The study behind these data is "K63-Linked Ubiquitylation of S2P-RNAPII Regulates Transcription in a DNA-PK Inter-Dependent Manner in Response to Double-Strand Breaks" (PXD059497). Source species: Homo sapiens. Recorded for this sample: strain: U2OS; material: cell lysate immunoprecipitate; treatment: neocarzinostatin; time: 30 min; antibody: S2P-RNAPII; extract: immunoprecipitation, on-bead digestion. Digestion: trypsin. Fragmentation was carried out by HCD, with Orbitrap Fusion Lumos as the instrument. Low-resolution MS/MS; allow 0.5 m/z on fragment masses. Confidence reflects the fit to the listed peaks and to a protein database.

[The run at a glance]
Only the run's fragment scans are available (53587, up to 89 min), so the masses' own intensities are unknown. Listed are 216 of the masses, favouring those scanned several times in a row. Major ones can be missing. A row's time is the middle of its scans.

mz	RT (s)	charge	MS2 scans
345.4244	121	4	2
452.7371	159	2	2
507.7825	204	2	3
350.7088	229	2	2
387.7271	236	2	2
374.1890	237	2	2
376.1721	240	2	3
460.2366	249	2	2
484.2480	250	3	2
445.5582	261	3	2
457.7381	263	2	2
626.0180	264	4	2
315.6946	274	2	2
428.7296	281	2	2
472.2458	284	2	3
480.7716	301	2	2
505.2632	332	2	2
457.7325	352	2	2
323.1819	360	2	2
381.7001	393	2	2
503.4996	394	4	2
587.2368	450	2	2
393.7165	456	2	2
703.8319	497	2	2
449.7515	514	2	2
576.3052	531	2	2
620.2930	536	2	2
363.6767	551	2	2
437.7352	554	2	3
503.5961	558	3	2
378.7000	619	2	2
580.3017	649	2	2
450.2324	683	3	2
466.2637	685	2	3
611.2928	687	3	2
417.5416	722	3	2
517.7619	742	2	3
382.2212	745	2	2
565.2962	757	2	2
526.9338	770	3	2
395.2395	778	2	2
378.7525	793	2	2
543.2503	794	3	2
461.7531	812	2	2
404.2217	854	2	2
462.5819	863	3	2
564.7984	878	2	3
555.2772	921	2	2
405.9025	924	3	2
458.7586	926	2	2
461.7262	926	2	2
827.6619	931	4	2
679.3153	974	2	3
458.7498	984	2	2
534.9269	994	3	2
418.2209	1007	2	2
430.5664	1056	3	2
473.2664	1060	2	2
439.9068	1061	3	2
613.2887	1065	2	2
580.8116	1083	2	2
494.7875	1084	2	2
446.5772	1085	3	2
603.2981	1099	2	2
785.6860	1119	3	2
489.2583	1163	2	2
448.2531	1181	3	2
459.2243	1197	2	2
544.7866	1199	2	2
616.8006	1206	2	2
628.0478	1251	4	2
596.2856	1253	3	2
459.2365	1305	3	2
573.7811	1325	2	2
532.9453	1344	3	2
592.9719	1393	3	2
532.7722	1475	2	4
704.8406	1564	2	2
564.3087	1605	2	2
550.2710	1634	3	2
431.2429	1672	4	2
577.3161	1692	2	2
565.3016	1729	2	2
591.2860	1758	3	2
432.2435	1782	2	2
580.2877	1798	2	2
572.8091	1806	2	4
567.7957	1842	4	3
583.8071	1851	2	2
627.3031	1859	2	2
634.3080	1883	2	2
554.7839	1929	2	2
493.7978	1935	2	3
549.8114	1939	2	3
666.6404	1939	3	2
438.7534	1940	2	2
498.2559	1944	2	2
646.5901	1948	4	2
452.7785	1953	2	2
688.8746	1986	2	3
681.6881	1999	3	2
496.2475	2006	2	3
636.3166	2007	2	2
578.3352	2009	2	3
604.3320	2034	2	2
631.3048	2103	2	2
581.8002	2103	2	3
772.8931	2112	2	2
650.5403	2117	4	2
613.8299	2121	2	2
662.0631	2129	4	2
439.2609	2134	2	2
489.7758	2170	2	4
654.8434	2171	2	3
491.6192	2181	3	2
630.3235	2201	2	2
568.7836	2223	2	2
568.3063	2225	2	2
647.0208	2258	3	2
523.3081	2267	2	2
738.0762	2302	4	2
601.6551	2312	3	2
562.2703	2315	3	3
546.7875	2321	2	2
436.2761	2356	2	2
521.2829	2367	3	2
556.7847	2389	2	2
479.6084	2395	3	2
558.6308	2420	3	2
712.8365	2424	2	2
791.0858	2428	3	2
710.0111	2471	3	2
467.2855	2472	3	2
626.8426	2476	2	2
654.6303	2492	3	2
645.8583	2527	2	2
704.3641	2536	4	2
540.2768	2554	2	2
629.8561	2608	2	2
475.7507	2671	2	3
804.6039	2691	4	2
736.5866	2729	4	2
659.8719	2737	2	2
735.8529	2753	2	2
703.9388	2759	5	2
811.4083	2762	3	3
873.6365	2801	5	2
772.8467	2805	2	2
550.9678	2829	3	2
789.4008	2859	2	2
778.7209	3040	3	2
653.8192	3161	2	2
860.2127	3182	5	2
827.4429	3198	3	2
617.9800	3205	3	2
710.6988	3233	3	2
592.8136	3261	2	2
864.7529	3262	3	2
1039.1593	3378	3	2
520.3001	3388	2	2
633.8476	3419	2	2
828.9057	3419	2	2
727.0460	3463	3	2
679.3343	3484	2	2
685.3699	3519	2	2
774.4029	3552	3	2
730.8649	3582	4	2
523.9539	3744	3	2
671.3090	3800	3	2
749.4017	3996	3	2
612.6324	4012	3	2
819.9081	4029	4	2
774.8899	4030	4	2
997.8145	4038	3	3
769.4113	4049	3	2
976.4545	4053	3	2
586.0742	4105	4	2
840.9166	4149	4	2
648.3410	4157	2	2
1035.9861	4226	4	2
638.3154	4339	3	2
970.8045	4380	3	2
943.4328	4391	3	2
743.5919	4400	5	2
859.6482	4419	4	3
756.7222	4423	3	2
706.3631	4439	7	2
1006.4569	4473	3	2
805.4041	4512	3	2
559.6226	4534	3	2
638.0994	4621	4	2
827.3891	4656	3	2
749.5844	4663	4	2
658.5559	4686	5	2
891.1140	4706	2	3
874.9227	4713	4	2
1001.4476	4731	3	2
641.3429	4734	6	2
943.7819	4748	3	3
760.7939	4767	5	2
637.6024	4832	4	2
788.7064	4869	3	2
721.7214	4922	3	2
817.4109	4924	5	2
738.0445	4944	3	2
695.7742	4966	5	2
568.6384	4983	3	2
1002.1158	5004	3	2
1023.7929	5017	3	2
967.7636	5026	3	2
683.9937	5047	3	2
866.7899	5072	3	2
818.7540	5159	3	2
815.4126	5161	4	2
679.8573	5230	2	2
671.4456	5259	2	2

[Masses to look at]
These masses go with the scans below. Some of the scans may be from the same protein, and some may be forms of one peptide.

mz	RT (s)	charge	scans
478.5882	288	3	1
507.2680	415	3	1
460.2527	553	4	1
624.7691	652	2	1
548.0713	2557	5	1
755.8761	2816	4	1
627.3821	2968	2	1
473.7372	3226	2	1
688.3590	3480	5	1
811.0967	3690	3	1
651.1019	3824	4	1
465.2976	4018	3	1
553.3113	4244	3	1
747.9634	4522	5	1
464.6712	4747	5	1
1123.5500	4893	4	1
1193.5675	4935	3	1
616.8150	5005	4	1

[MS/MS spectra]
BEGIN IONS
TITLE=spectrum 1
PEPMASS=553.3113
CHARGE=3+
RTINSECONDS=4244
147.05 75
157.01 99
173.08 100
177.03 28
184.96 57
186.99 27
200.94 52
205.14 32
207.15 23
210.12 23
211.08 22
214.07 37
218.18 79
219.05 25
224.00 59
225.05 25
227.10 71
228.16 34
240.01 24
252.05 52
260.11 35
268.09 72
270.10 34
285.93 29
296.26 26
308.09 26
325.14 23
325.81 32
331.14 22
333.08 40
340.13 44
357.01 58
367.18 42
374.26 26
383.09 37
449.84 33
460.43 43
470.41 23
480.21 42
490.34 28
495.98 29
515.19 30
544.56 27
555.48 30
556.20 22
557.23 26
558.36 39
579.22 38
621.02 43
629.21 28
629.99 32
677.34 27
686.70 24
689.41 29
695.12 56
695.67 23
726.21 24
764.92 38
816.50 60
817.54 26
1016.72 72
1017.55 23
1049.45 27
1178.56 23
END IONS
Possible identities:
1) DGPMQITVKDLLTVK 0.99
Source protein: Proline-rich protein 11 (PRR11, Q96HE9)
Explained peaks: b2 at 173.08, y1 at 147.05, y9 at 1016.72, y7 at 816.50, y12^2 at 695.12, y4 at 460.43, b3 at 270.10, y14^3 at 515.19, y13^3 at 495.98, y7+i at 817.54, y9+i at 1017.55

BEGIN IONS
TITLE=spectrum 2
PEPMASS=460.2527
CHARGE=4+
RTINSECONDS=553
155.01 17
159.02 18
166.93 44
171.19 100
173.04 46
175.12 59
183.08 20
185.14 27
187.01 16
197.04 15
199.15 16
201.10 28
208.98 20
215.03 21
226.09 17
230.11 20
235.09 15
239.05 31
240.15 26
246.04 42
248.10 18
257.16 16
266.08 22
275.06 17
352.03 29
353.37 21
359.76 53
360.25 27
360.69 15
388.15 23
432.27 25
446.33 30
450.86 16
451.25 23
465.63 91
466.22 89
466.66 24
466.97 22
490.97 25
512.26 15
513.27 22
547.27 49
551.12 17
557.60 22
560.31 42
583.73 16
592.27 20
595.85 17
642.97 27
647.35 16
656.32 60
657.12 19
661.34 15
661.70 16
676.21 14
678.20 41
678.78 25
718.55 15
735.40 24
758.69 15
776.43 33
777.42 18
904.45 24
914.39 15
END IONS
Possible identities:
1) QQLLATAAHKDSQSIAR 0.99
Source protein: ATP-dependent DNA helicase Q5 (RECQL5, O94762)
Explained peaks: y1 at 175.12, y2 at 246.04, y13^2 at 678.20, y7 at 776.43, b2-18 at 239.05, y4 at 446.33, y12^2 at 642.97, y8 at 904.45, y11^2 at 592.27, y7+i at 777.42, b2 at 257.16, y6 at 661.34

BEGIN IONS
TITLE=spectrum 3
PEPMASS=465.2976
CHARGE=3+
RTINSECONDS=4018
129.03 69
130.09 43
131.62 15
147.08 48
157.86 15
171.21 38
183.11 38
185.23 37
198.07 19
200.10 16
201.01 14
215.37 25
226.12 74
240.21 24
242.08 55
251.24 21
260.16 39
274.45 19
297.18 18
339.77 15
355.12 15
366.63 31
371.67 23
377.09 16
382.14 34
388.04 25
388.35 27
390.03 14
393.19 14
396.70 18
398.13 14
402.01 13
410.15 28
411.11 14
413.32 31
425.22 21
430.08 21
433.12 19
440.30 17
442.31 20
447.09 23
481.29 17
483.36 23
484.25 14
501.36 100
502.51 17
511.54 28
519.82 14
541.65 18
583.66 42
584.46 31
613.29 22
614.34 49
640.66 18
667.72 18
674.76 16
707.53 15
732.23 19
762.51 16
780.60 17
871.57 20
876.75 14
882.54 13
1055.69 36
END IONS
Possible identities:
1) IPQALEKILQLK 0.99
Source protein: Splicing factor 3B subunit 2 (SF3B2, Q13435)
Explained peaks: y4 at 501.36, y1-18 at 129.03, y2-18 at 242.08, y5 at 614.34, y1 at 147.08, y2 at 260.16, a2 at 183.11, y9 at 1055.69, b4 at 410.15, y3 at 388.35, y4-18 at 483.36, y6^2 at 371.67, y4^2 at 251.24, y7 at 871.57, b7 at 780.60, y4+i at 502.51, b4-17 at 393.19

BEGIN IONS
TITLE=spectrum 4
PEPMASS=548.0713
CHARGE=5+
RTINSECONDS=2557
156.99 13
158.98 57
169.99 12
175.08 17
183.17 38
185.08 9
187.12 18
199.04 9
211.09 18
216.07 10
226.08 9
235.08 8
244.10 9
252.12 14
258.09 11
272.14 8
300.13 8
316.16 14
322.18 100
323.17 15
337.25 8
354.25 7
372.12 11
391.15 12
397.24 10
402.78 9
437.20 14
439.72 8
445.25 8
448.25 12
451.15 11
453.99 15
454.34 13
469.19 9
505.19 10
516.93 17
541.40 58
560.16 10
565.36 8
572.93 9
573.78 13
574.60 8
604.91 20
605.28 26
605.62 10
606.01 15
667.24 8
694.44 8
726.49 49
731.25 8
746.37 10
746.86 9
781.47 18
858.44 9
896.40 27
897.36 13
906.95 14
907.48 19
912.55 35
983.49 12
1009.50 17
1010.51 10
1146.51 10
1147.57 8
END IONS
Possible identities:
1) GPPLWEEDPGAKDVVHLDSEKDFR 0.99
Source protein: Protein disulfide-isomerase A5 (PDIA5, Q14554)
Explained peaks: y2 at 322.18, immonium W at 158.98, b4^2 at 183.17, y7 at 896.40, y16^3 at 605.28, y6 at 781.47, y1 at 175.08, y8 at 1009.50, b3 at 252.12, y16^2 at 906.95, y3 at 437.20, y9^2 at 573.78, y7+i at 897.36, y6^2 at 391.15, y8+i at 1010.51, y9 at 1146.51, b14^2 at 746.37, y15^3 at 572.93, y15^2 at 858.44, y4 at 565.36, y5 at 694.44, y9+i at 1147.57, a4 at 337.25

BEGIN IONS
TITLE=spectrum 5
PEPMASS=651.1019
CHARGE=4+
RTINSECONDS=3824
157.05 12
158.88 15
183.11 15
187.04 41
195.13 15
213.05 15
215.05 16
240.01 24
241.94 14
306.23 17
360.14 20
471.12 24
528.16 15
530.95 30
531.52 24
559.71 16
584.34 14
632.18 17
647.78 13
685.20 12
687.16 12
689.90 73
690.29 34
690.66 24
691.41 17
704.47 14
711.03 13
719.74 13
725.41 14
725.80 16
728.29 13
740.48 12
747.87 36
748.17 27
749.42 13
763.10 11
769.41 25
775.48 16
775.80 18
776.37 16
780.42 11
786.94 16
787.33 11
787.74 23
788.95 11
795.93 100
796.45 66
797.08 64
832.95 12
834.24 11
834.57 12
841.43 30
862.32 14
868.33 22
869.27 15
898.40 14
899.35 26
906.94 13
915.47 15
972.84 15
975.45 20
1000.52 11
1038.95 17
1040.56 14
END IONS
Possible identities:
1) GIEKPPFELPDFIKRTGIQEMR 0.90
Source protein: Splicing factor 3B subunit 2 (SF3B2, Q13435)
Explained peaks: y13^2 at 795.93, y11^2 at 689.90, y12^2 at 747.87, b7 at 769.41, y2 at 306.23, y17^2 at 1038.95, b8 at 898.40, y7 at 834.57

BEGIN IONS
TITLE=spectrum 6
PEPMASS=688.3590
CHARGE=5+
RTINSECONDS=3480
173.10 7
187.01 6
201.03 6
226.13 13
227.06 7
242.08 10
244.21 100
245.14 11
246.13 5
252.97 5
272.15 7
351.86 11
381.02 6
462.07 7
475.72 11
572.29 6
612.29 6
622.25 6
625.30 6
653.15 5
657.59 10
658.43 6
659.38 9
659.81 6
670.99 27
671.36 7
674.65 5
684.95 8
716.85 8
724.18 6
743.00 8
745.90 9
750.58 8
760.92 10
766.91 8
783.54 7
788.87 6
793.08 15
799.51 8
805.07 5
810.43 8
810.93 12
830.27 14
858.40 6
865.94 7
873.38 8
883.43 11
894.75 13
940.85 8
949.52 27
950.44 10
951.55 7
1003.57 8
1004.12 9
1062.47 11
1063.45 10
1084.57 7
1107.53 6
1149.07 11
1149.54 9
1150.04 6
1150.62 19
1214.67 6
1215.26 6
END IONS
Possible identities:
1) MNRFTVAELKQLVARPDVVEMHDVTAQDPK 0.90
Source protein: Splicing factor 3B subunit 2 (SF3B2, Q13435)
Explained peaks: y2 at 244.21, b8 at 949.52, y2-18 at 226.13, b8^2 at 475.72, b9 at 1062.47, b20^2 at 1149.07, b8+i at 950.44, b17^3 at 657.59, y6 at 659.38, y18^2 at 1004.12, b21^3 at 810.43, y8 at 873.38, b12^2 at 716.85, b19^2 at 1084.57, b21^2 at 1214.67

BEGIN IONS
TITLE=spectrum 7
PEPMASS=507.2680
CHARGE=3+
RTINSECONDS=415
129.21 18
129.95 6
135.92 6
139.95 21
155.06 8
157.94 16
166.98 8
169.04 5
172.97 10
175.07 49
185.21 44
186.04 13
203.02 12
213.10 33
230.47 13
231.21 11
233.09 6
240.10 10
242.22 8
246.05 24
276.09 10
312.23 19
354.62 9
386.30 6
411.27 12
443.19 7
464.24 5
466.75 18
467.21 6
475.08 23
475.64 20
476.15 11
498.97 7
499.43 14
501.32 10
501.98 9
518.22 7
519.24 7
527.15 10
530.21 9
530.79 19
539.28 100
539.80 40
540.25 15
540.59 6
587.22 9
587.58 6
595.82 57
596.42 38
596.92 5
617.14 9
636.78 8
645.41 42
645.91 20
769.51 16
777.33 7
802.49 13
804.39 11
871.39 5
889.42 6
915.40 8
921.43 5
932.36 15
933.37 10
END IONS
Possible identities:
1) ETVIKQTMERER 0.99
Source protein: Translation machinery-associated protein 16 (TMA16, Q96EY4)
Explained peaks: y8^2 at 539.28, y9^2 at 595.82, y1 at 175.07, y10^2 at 645.41, b2-18 at 213.10, y7^2 at 475.08, b3-18 at 312.23, y6^2 at 411.27, a2 at 203.02, b2 at 231.21, precursor-18^3 at 501.32

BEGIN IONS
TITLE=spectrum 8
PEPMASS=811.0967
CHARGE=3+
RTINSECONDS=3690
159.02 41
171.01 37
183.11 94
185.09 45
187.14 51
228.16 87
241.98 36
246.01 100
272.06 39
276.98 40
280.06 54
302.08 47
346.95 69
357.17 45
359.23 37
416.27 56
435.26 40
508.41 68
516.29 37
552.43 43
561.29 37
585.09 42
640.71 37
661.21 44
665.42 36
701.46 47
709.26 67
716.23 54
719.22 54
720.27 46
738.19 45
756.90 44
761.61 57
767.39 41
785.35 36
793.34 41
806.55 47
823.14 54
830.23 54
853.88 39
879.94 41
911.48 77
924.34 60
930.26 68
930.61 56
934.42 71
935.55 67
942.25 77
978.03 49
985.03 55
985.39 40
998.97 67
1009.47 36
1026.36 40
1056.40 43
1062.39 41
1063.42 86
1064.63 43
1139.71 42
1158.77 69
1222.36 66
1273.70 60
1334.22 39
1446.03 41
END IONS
Possible identities:
1) KVFGFDSFKTPLQESATMAVVK picked at isotope +1 0.85
Source protein: ATP-dependent DNA helicase Q5 (RECQL5, O94762)
Explained peaks: y2 at 246.01, b2 at 228.16, y10 at 1063.42, y12 at 1273.70, y4 at 416.27, y7 at 719.22, y8 at 806.55, b9 at 1056.40

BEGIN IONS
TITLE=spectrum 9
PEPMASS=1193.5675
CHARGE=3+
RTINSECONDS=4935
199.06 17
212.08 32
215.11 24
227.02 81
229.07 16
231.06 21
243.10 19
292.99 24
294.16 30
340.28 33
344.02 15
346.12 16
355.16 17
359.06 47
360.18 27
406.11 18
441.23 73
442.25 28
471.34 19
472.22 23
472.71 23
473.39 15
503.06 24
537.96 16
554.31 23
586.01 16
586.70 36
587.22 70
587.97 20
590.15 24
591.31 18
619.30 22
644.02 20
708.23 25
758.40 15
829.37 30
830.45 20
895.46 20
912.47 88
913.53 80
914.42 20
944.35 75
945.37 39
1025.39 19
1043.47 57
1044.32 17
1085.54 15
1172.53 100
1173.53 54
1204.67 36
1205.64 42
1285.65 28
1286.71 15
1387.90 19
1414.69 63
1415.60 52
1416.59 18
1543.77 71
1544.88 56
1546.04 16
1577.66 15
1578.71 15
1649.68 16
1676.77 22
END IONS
Possible identities:
1) SRGSDSPAADVEIEYVTEEPEIYEPNFIFFK 0.99
Source protein: Splicing factor 3B subunit 2 (SF3B2, Q13435)
Explained peaks: b12 at 1172.53, y7 at 912.47, b10 at 944.35, y3 at 441.23, y12 at 1543.77, b12^2 at 587.22, b14 at 1414.69, b11 at 1043.47, y12+i at 1544.88, b12+i at 1173.53, b14+i at 1415.60, b10+i at 945.37, y9 at 1204.67, b9 at 829.37, y2 at 294.16, b13 at 1285.65, y3+i at 442.25, b6 at 590.15, y4 at 554.31, b10^2 at 472.71, b16 at 1676.77, y7-17 at 895.46, b9+i at 830.45, b11-18 at 1025.39, b11+i at 1044.32, b8 at 758.40, b13+i at 1286.71, b15 at 1577.66, b15+i at 1578.71, b7^2 at 344.02

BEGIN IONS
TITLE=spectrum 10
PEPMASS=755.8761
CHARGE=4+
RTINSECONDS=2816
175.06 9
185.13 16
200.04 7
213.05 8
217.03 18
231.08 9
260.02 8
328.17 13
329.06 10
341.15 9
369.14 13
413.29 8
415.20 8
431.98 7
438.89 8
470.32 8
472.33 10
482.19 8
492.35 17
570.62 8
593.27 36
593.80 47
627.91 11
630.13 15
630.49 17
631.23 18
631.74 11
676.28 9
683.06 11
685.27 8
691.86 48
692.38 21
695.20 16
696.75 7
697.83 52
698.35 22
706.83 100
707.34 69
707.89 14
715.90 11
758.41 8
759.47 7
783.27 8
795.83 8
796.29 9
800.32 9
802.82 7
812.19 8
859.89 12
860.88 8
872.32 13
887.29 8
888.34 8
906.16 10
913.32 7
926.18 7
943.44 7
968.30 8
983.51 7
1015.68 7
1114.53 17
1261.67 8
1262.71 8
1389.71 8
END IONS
Possible identities:
1) MKLVSPETEASEESLQFNLEKPATGER 0.99
Source protein: TP53-binding protein 1 (TP53BP1, Q12888)
Explained peaks: b13-18^2 at 707.34, y11^2 at 631.23, y6 at 630.49, y10 at 1114.53, y15^2 at 859.89, b4 at 472.33, y1 at 175.06, y8 at 887.29, b2 at 260.02, y14^2 at 795.83, y7 at 758.41, y11 at 1261.67, y17^2 at 968.30, y12 at 1389.71, b9 at 1015.68, y9-17 at 983.51

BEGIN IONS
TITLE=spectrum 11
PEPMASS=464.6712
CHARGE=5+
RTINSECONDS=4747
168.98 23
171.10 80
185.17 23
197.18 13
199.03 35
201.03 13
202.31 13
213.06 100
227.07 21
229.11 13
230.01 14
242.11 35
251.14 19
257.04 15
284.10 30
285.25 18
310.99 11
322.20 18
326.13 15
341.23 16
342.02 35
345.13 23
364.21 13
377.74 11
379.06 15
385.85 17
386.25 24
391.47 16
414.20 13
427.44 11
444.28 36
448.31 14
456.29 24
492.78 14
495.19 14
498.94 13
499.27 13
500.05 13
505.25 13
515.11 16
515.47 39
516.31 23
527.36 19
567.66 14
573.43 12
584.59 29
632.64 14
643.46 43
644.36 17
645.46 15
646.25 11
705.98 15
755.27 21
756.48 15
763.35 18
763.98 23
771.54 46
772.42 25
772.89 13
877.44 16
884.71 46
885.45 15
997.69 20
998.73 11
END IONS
Possible identities:
1) GLAPDLPEDLYHLIKKAVAVR picked at isotope +1 0.99
Source protein: Small ribosomal subunit protein uS15 (RPS13, P62277)
Explained peaks: b2 at 171.10, y7 at 771.54, y8 at 884.71, y6 at 643.46, y5 at 515.47, y4 at 444.28, b3 at 242.11, y7+i at 772.42, y7^2 at 386.25, y3 at 345.13, y9 at 997.69, y6^2 or b4-17 at 322.20, y6+i at 644.36, y12^2 at 705.98, y9+i at 998.73

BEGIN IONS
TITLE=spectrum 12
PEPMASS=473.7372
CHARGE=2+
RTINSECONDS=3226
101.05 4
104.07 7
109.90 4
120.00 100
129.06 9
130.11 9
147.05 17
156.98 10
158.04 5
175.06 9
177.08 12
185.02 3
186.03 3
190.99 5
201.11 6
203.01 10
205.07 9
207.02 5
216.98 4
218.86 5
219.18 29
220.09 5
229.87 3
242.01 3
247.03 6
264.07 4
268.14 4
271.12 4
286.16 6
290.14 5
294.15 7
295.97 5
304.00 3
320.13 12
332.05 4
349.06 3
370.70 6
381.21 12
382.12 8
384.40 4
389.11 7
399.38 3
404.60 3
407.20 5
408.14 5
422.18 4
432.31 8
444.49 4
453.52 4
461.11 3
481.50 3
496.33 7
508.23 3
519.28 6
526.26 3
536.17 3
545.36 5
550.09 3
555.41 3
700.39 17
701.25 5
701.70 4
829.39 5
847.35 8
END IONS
Possible identities:
1) VFGFDSFK 0.99
Source protein: ATP-dependent DNA helicase Q5 (RECQL5, O94762)
Explained peaks: immonium F at 120.00, a2 at 219.18, y6 at 700.39, y1 at 147.05, y3 at 381.21, y1-18 at 129.06, y7 at 847.35, y2 at 294.15, b3-18 at 286.16, b2 at 247.03, y7-18 at 829.39, y6+i at 701.25

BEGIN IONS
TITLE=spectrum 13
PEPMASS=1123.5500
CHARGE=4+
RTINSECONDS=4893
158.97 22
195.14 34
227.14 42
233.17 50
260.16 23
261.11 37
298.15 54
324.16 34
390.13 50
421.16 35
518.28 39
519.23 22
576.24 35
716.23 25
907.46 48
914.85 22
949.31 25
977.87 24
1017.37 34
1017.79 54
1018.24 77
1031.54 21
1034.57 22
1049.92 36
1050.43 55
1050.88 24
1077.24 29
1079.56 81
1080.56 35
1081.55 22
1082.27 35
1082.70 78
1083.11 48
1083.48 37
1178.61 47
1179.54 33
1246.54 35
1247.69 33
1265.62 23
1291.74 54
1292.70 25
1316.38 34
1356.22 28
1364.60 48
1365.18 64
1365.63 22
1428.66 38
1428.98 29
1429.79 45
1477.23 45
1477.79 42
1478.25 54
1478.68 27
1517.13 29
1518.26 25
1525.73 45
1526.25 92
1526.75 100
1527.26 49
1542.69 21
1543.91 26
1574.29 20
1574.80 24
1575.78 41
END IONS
Possible identities:
1) FLEWMQNPEAPPPPEPTWEEQQTSVLHLVGDNFRETLK picked at isotope +1 0.75
2) FLEWMQNPEAPPPPEPTWEEQ[+0.9840]QTSVLHLVGDNFRETLK 0.05
3) FLEWMQNPEAPPPPEPTWEEQQ[+0.9840]TSVLHLVGDNFRETLK 0.05
Source protein: Protein disulfide-isomerase A5 (PDIA5, Q14554)
Explained peaks (best match): y26^2 at 1526.25, y9 at 1079.56, y26^3 at 1017.79, y11 at 1291.74, b3 at 390.13, a2 at 233.17, y7 at 907.46, y23^2 at 1364.60, y10 at 1178.61, y25^2 at 1477.23, b2 at 261.11, y27^3 at 1049.92, b10 at 1246.54, b4 at 576.24, y9+i at 1080.56, y28^3 at 1082.27, y10+i at 1179.54, b10+i at 1247.69, y24^2 at 1428.98, y11+i at 1292.70, b7 at 949.31, y21^2 at 1265.62, y2 at 260.16, y16^2 at 914.85, immonium W at 158.97, y27^2 at 1574.29

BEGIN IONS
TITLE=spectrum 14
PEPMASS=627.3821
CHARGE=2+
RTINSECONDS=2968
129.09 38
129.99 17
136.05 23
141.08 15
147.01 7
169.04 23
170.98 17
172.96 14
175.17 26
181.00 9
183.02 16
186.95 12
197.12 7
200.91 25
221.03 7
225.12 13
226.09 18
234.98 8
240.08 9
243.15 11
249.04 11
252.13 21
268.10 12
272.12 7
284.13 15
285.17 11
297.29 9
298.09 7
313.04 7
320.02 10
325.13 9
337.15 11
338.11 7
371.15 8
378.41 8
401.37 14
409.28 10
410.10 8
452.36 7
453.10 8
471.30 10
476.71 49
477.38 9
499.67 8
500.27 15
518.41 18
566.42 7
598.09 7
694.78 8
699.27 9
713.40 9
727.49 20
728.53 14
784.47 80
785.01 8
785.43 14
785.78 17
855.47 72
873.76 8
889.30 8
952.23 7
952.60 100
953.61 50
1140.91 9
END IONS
Possible identities:
1) LSTPAGVQVILR 0.99
Source protein: Large ribosomal subunit protein bL34m (MRPL34, Q9BQ48)
Explained peaks: y9 at 952.60, y7 at 784.47, y8 at 855.47, y9+i at 953.61, y9^2 at 476.71, y1 at 175.17, b2 at 200.91, y6 at 727.49, b2-18 at 183.02, b3-18 at 284.13, y4 at 500.27, y3 at 401.37, a2 at 172.96, y11 at 1140.91, a4 at 371.15, b5-18 at 452.36

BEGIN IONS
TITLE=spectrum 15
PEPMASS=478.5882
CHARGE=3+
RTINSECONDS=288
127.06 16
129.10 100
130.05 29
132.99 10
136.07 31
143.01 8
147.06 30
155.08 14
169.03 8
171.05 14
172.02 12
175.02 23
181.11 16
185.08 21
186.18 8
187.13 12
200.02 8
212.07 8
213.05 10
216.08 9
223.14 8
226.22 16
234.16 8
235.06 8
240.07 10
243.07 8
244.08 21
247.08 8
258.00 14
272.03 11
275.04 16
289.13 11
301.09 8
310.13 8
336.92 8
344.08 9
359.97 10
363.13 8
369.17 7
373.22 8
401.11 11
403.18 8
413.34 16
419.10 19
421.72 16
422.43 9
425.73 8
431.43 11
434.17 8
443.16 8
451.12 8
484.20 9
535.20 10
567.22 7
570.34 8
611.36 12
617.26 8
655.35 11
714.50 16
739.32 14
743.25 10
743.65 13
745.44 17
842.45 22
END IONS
Possible identities:
1) GNEYQPSNIKRK 0.99
Source protein: Large ribosomal subunit protein bL34m (MRPL34, Q9BQ48)
Explained peaks: y1-18 at 129.10, immonium Y at 136.07, y1 at 147.06, y7 at 842.45, y6 at 745.44, y7^2 or y10^3 at 421.72, y3 at 431.43, y6^2 at 373.22, b3 at 301.09, y9^2 at 567.22

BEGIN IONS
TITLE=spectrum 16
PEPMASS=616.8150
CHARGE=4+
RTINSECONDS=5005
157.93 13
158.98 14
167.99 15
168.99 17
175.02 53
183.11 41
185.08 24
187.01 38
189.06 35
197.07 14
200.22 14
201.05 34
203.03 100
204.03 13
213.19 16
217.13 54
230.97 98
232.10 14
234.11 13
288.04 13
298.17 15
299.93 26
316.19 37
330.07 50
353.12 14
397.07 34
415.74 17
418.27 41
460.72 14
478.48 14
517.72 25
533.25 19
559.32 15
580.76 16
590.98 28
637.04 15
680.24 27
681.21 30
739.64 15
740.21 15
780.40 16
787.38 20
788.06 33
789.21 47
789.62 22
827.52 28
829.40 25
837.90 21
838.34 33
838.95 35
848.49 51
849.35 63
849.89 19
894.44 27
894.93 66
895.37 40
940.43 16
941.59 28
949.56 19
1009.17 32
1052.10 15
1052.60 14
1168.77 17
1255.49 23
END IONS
Possible identities:
1) TEMSEVLTEILRVDPAFDKDR 0.99
Source protein: Mitochondrial import inner membrane translocase subunit TIM44 (TIMM44, O43615)
Explained peaks: a2 at 203.03, b2 at 230.97, y15^2 at 894.93, y1 at 175.02, y7 at 848.49, y3 at 418.27, y14^2 at 838.34, y5 at 680.24, y13^2 at 787.38, y4 at 533.25, b2-18 at 213.19, y18^2 at 1052.10

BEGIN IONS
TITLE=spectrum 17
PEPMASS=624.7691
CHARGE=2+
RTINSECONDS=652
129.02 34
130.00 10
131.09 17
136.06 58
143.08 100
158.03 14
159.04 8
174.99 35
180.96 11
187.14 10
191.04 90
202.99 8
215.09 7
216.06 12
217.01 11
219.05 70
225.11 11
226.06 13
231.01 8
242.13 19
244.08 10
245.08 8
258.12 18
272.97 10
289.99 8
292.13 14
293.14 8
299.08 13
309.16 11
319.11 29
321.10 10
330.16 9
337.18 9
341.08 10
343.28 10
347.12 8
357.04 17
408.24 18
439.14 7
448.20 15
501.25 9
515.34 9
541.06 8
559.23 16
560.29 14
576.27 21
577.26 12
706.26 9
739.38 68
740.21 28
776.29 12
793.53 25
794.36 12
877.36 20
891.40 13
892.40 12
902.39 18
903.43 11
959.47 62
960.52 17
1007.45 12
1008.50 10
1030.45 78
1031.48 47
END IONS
Possible identities:
1) SMAGYYQESGR 0.99
Source protein: ATP-dependent DNA helicase Q5 (RECQL5, O94762)
Explained peaks: a2 at 191.04, y9 at 1030.45, b2 at 219.05, y6 at 739.38, y8 at 959.47, immonium Y at 136.06, y9+i at 1031.48, y1 at 174.99, y3 or a4 at 319.11, y6+i at 740.21, y5 at 576.27, y7 at 902.39, y8+i at 960.52, y5-17 at 559.23, y4 at 448.20, y7+i at 903.43, b3 at 289.99, b4 at 347.12, y2-17 at 215.09

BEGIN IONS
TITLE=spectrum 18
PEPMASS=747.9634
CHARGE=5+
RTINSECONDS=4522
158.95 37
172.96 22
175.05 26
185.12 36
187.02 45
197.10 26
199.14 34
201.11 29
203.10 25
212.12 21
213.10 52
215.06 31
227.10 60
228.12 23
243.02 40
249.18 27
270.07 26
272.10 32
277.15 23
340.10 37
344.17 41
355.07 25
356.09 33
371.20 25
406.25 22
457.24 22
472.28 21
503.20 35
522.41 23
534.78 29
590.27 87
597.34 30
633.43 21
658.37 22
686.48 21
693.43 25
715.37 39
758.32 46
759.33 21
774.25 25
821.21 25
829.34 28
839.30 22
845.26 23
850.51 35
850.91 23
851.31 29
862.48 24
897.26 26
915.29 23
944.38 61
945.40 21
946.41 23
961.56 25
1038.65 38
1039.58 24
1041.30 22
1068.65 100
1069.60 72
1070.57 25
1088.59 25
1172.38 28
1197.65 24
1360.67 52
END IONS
Possible identities:
1) SRGSDSPAADVEIEYVTEEPEIYEPNFIFFKR picked at isotope +1 0.99
Source protein: Splicing factor 3B subunit 2 (SF3B2, Q13435)
Explained peaks: y8 at 1068.65, b6 at 590.27, y8+i at 1069.60, b10 at 944.38, b2-17 at 227.10, y10 at 1360.67, b8 at 758.32, b7^2 at 344.17, b5 at 503.20, y13^2 at 850.51, y4 at 597.34, y8^2 at 534.78, b9 at 829.34, b12 at 1172.38, y1 at 175.05, y5-17 at 693.43, y9 at 1197.65, b11^2 at 522.41, b10+i at 945.40, b8+i at 759.33

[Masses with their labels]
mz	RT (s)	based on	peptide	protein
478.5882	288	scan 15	GNEYQPSNIKRK	MRPL34
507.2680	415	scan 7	ETVIKQTMERER	TMA16
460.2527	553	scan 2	QQLLATAAHKDSQSIAR	RECQL5
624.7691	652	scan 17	SMAGYYQESGR	RECQL5
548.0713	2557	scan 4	GPPLWEEDPGAKDVVHLDSEKDFR	PDIA5
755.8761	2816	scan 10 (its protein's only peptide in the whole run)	MKLVSPETEASEESLQFNLEKPATGER	TP53BP1 (rests on one peptide)
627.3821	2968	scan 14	LSTPAGVQVILR	MRPL34
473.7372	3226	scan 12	VFGFDSFK	RECQL5
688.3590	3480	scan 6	MNRFTVAELKQLVARPDVVEMHDVTAQDPK	SF3B2
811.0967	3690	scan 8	KVFGFDSFKTPLQESATMAVVK picked at isotope +1	RECQL5
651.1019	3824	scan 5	GIEKPPFELPDFIKRTGIQEMR	SF3B2
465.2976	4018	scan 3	IPQALEKILQLK	SF3B2
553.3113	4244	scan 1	DGPMQITVKDLLTVK	PRR11
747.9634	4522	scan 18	SRGSDSPAADVEIEYVTEEPEIYEPNFIFFKR picked at isotope +1	SF3B2
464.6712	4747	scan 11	GLAPDLPEDLYHLIKKAVAVR picked at isotope +1	RPS13
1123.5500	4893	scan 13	FLEWMQNPEAPPPPEPTWEEQQTSVLHLVGDNFRETLK picked at isotope +1 (uncertain)	PDIA5
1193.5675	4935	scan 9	SRGSDSPAADVEIEYVTEEPEIYEPNFIFFK	SF3B2
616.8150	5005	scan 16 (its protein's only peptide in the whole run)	TEMSEVLTEILRVDPAFDKDR	TIMM44 (rests on one peptide)

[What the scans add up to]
- Scans 2, 8, 12 and 17: 4 peptides of ATP-dependent DNA helicase Q5 (RECQL5, O94762). These scans cover residues 22-43, 339-349 and 750-766 of its 991 residues.
- Scans 3, 5, 6, 9 and 18: 5 peptides of Splicing factor 3B subunit 2 (SF3B2, Q13435). These scans cover residues 269-280, 357-388, 457-486 and 516-537 of its 895 residues.
- Scans 4 and 13: 2 peptides of Protein disulfide-isomerase A5 (PDIA5, Q14554). These scans cover residues 140-163 and 375-412 of its 519 residues.
- Scans 14 and 15: 2 peptides of Large ribosomal subunit protein bL34m (MRPL34, Q9BQ48). These scans cover residues 50-61 and 70-81 of its 92 residues.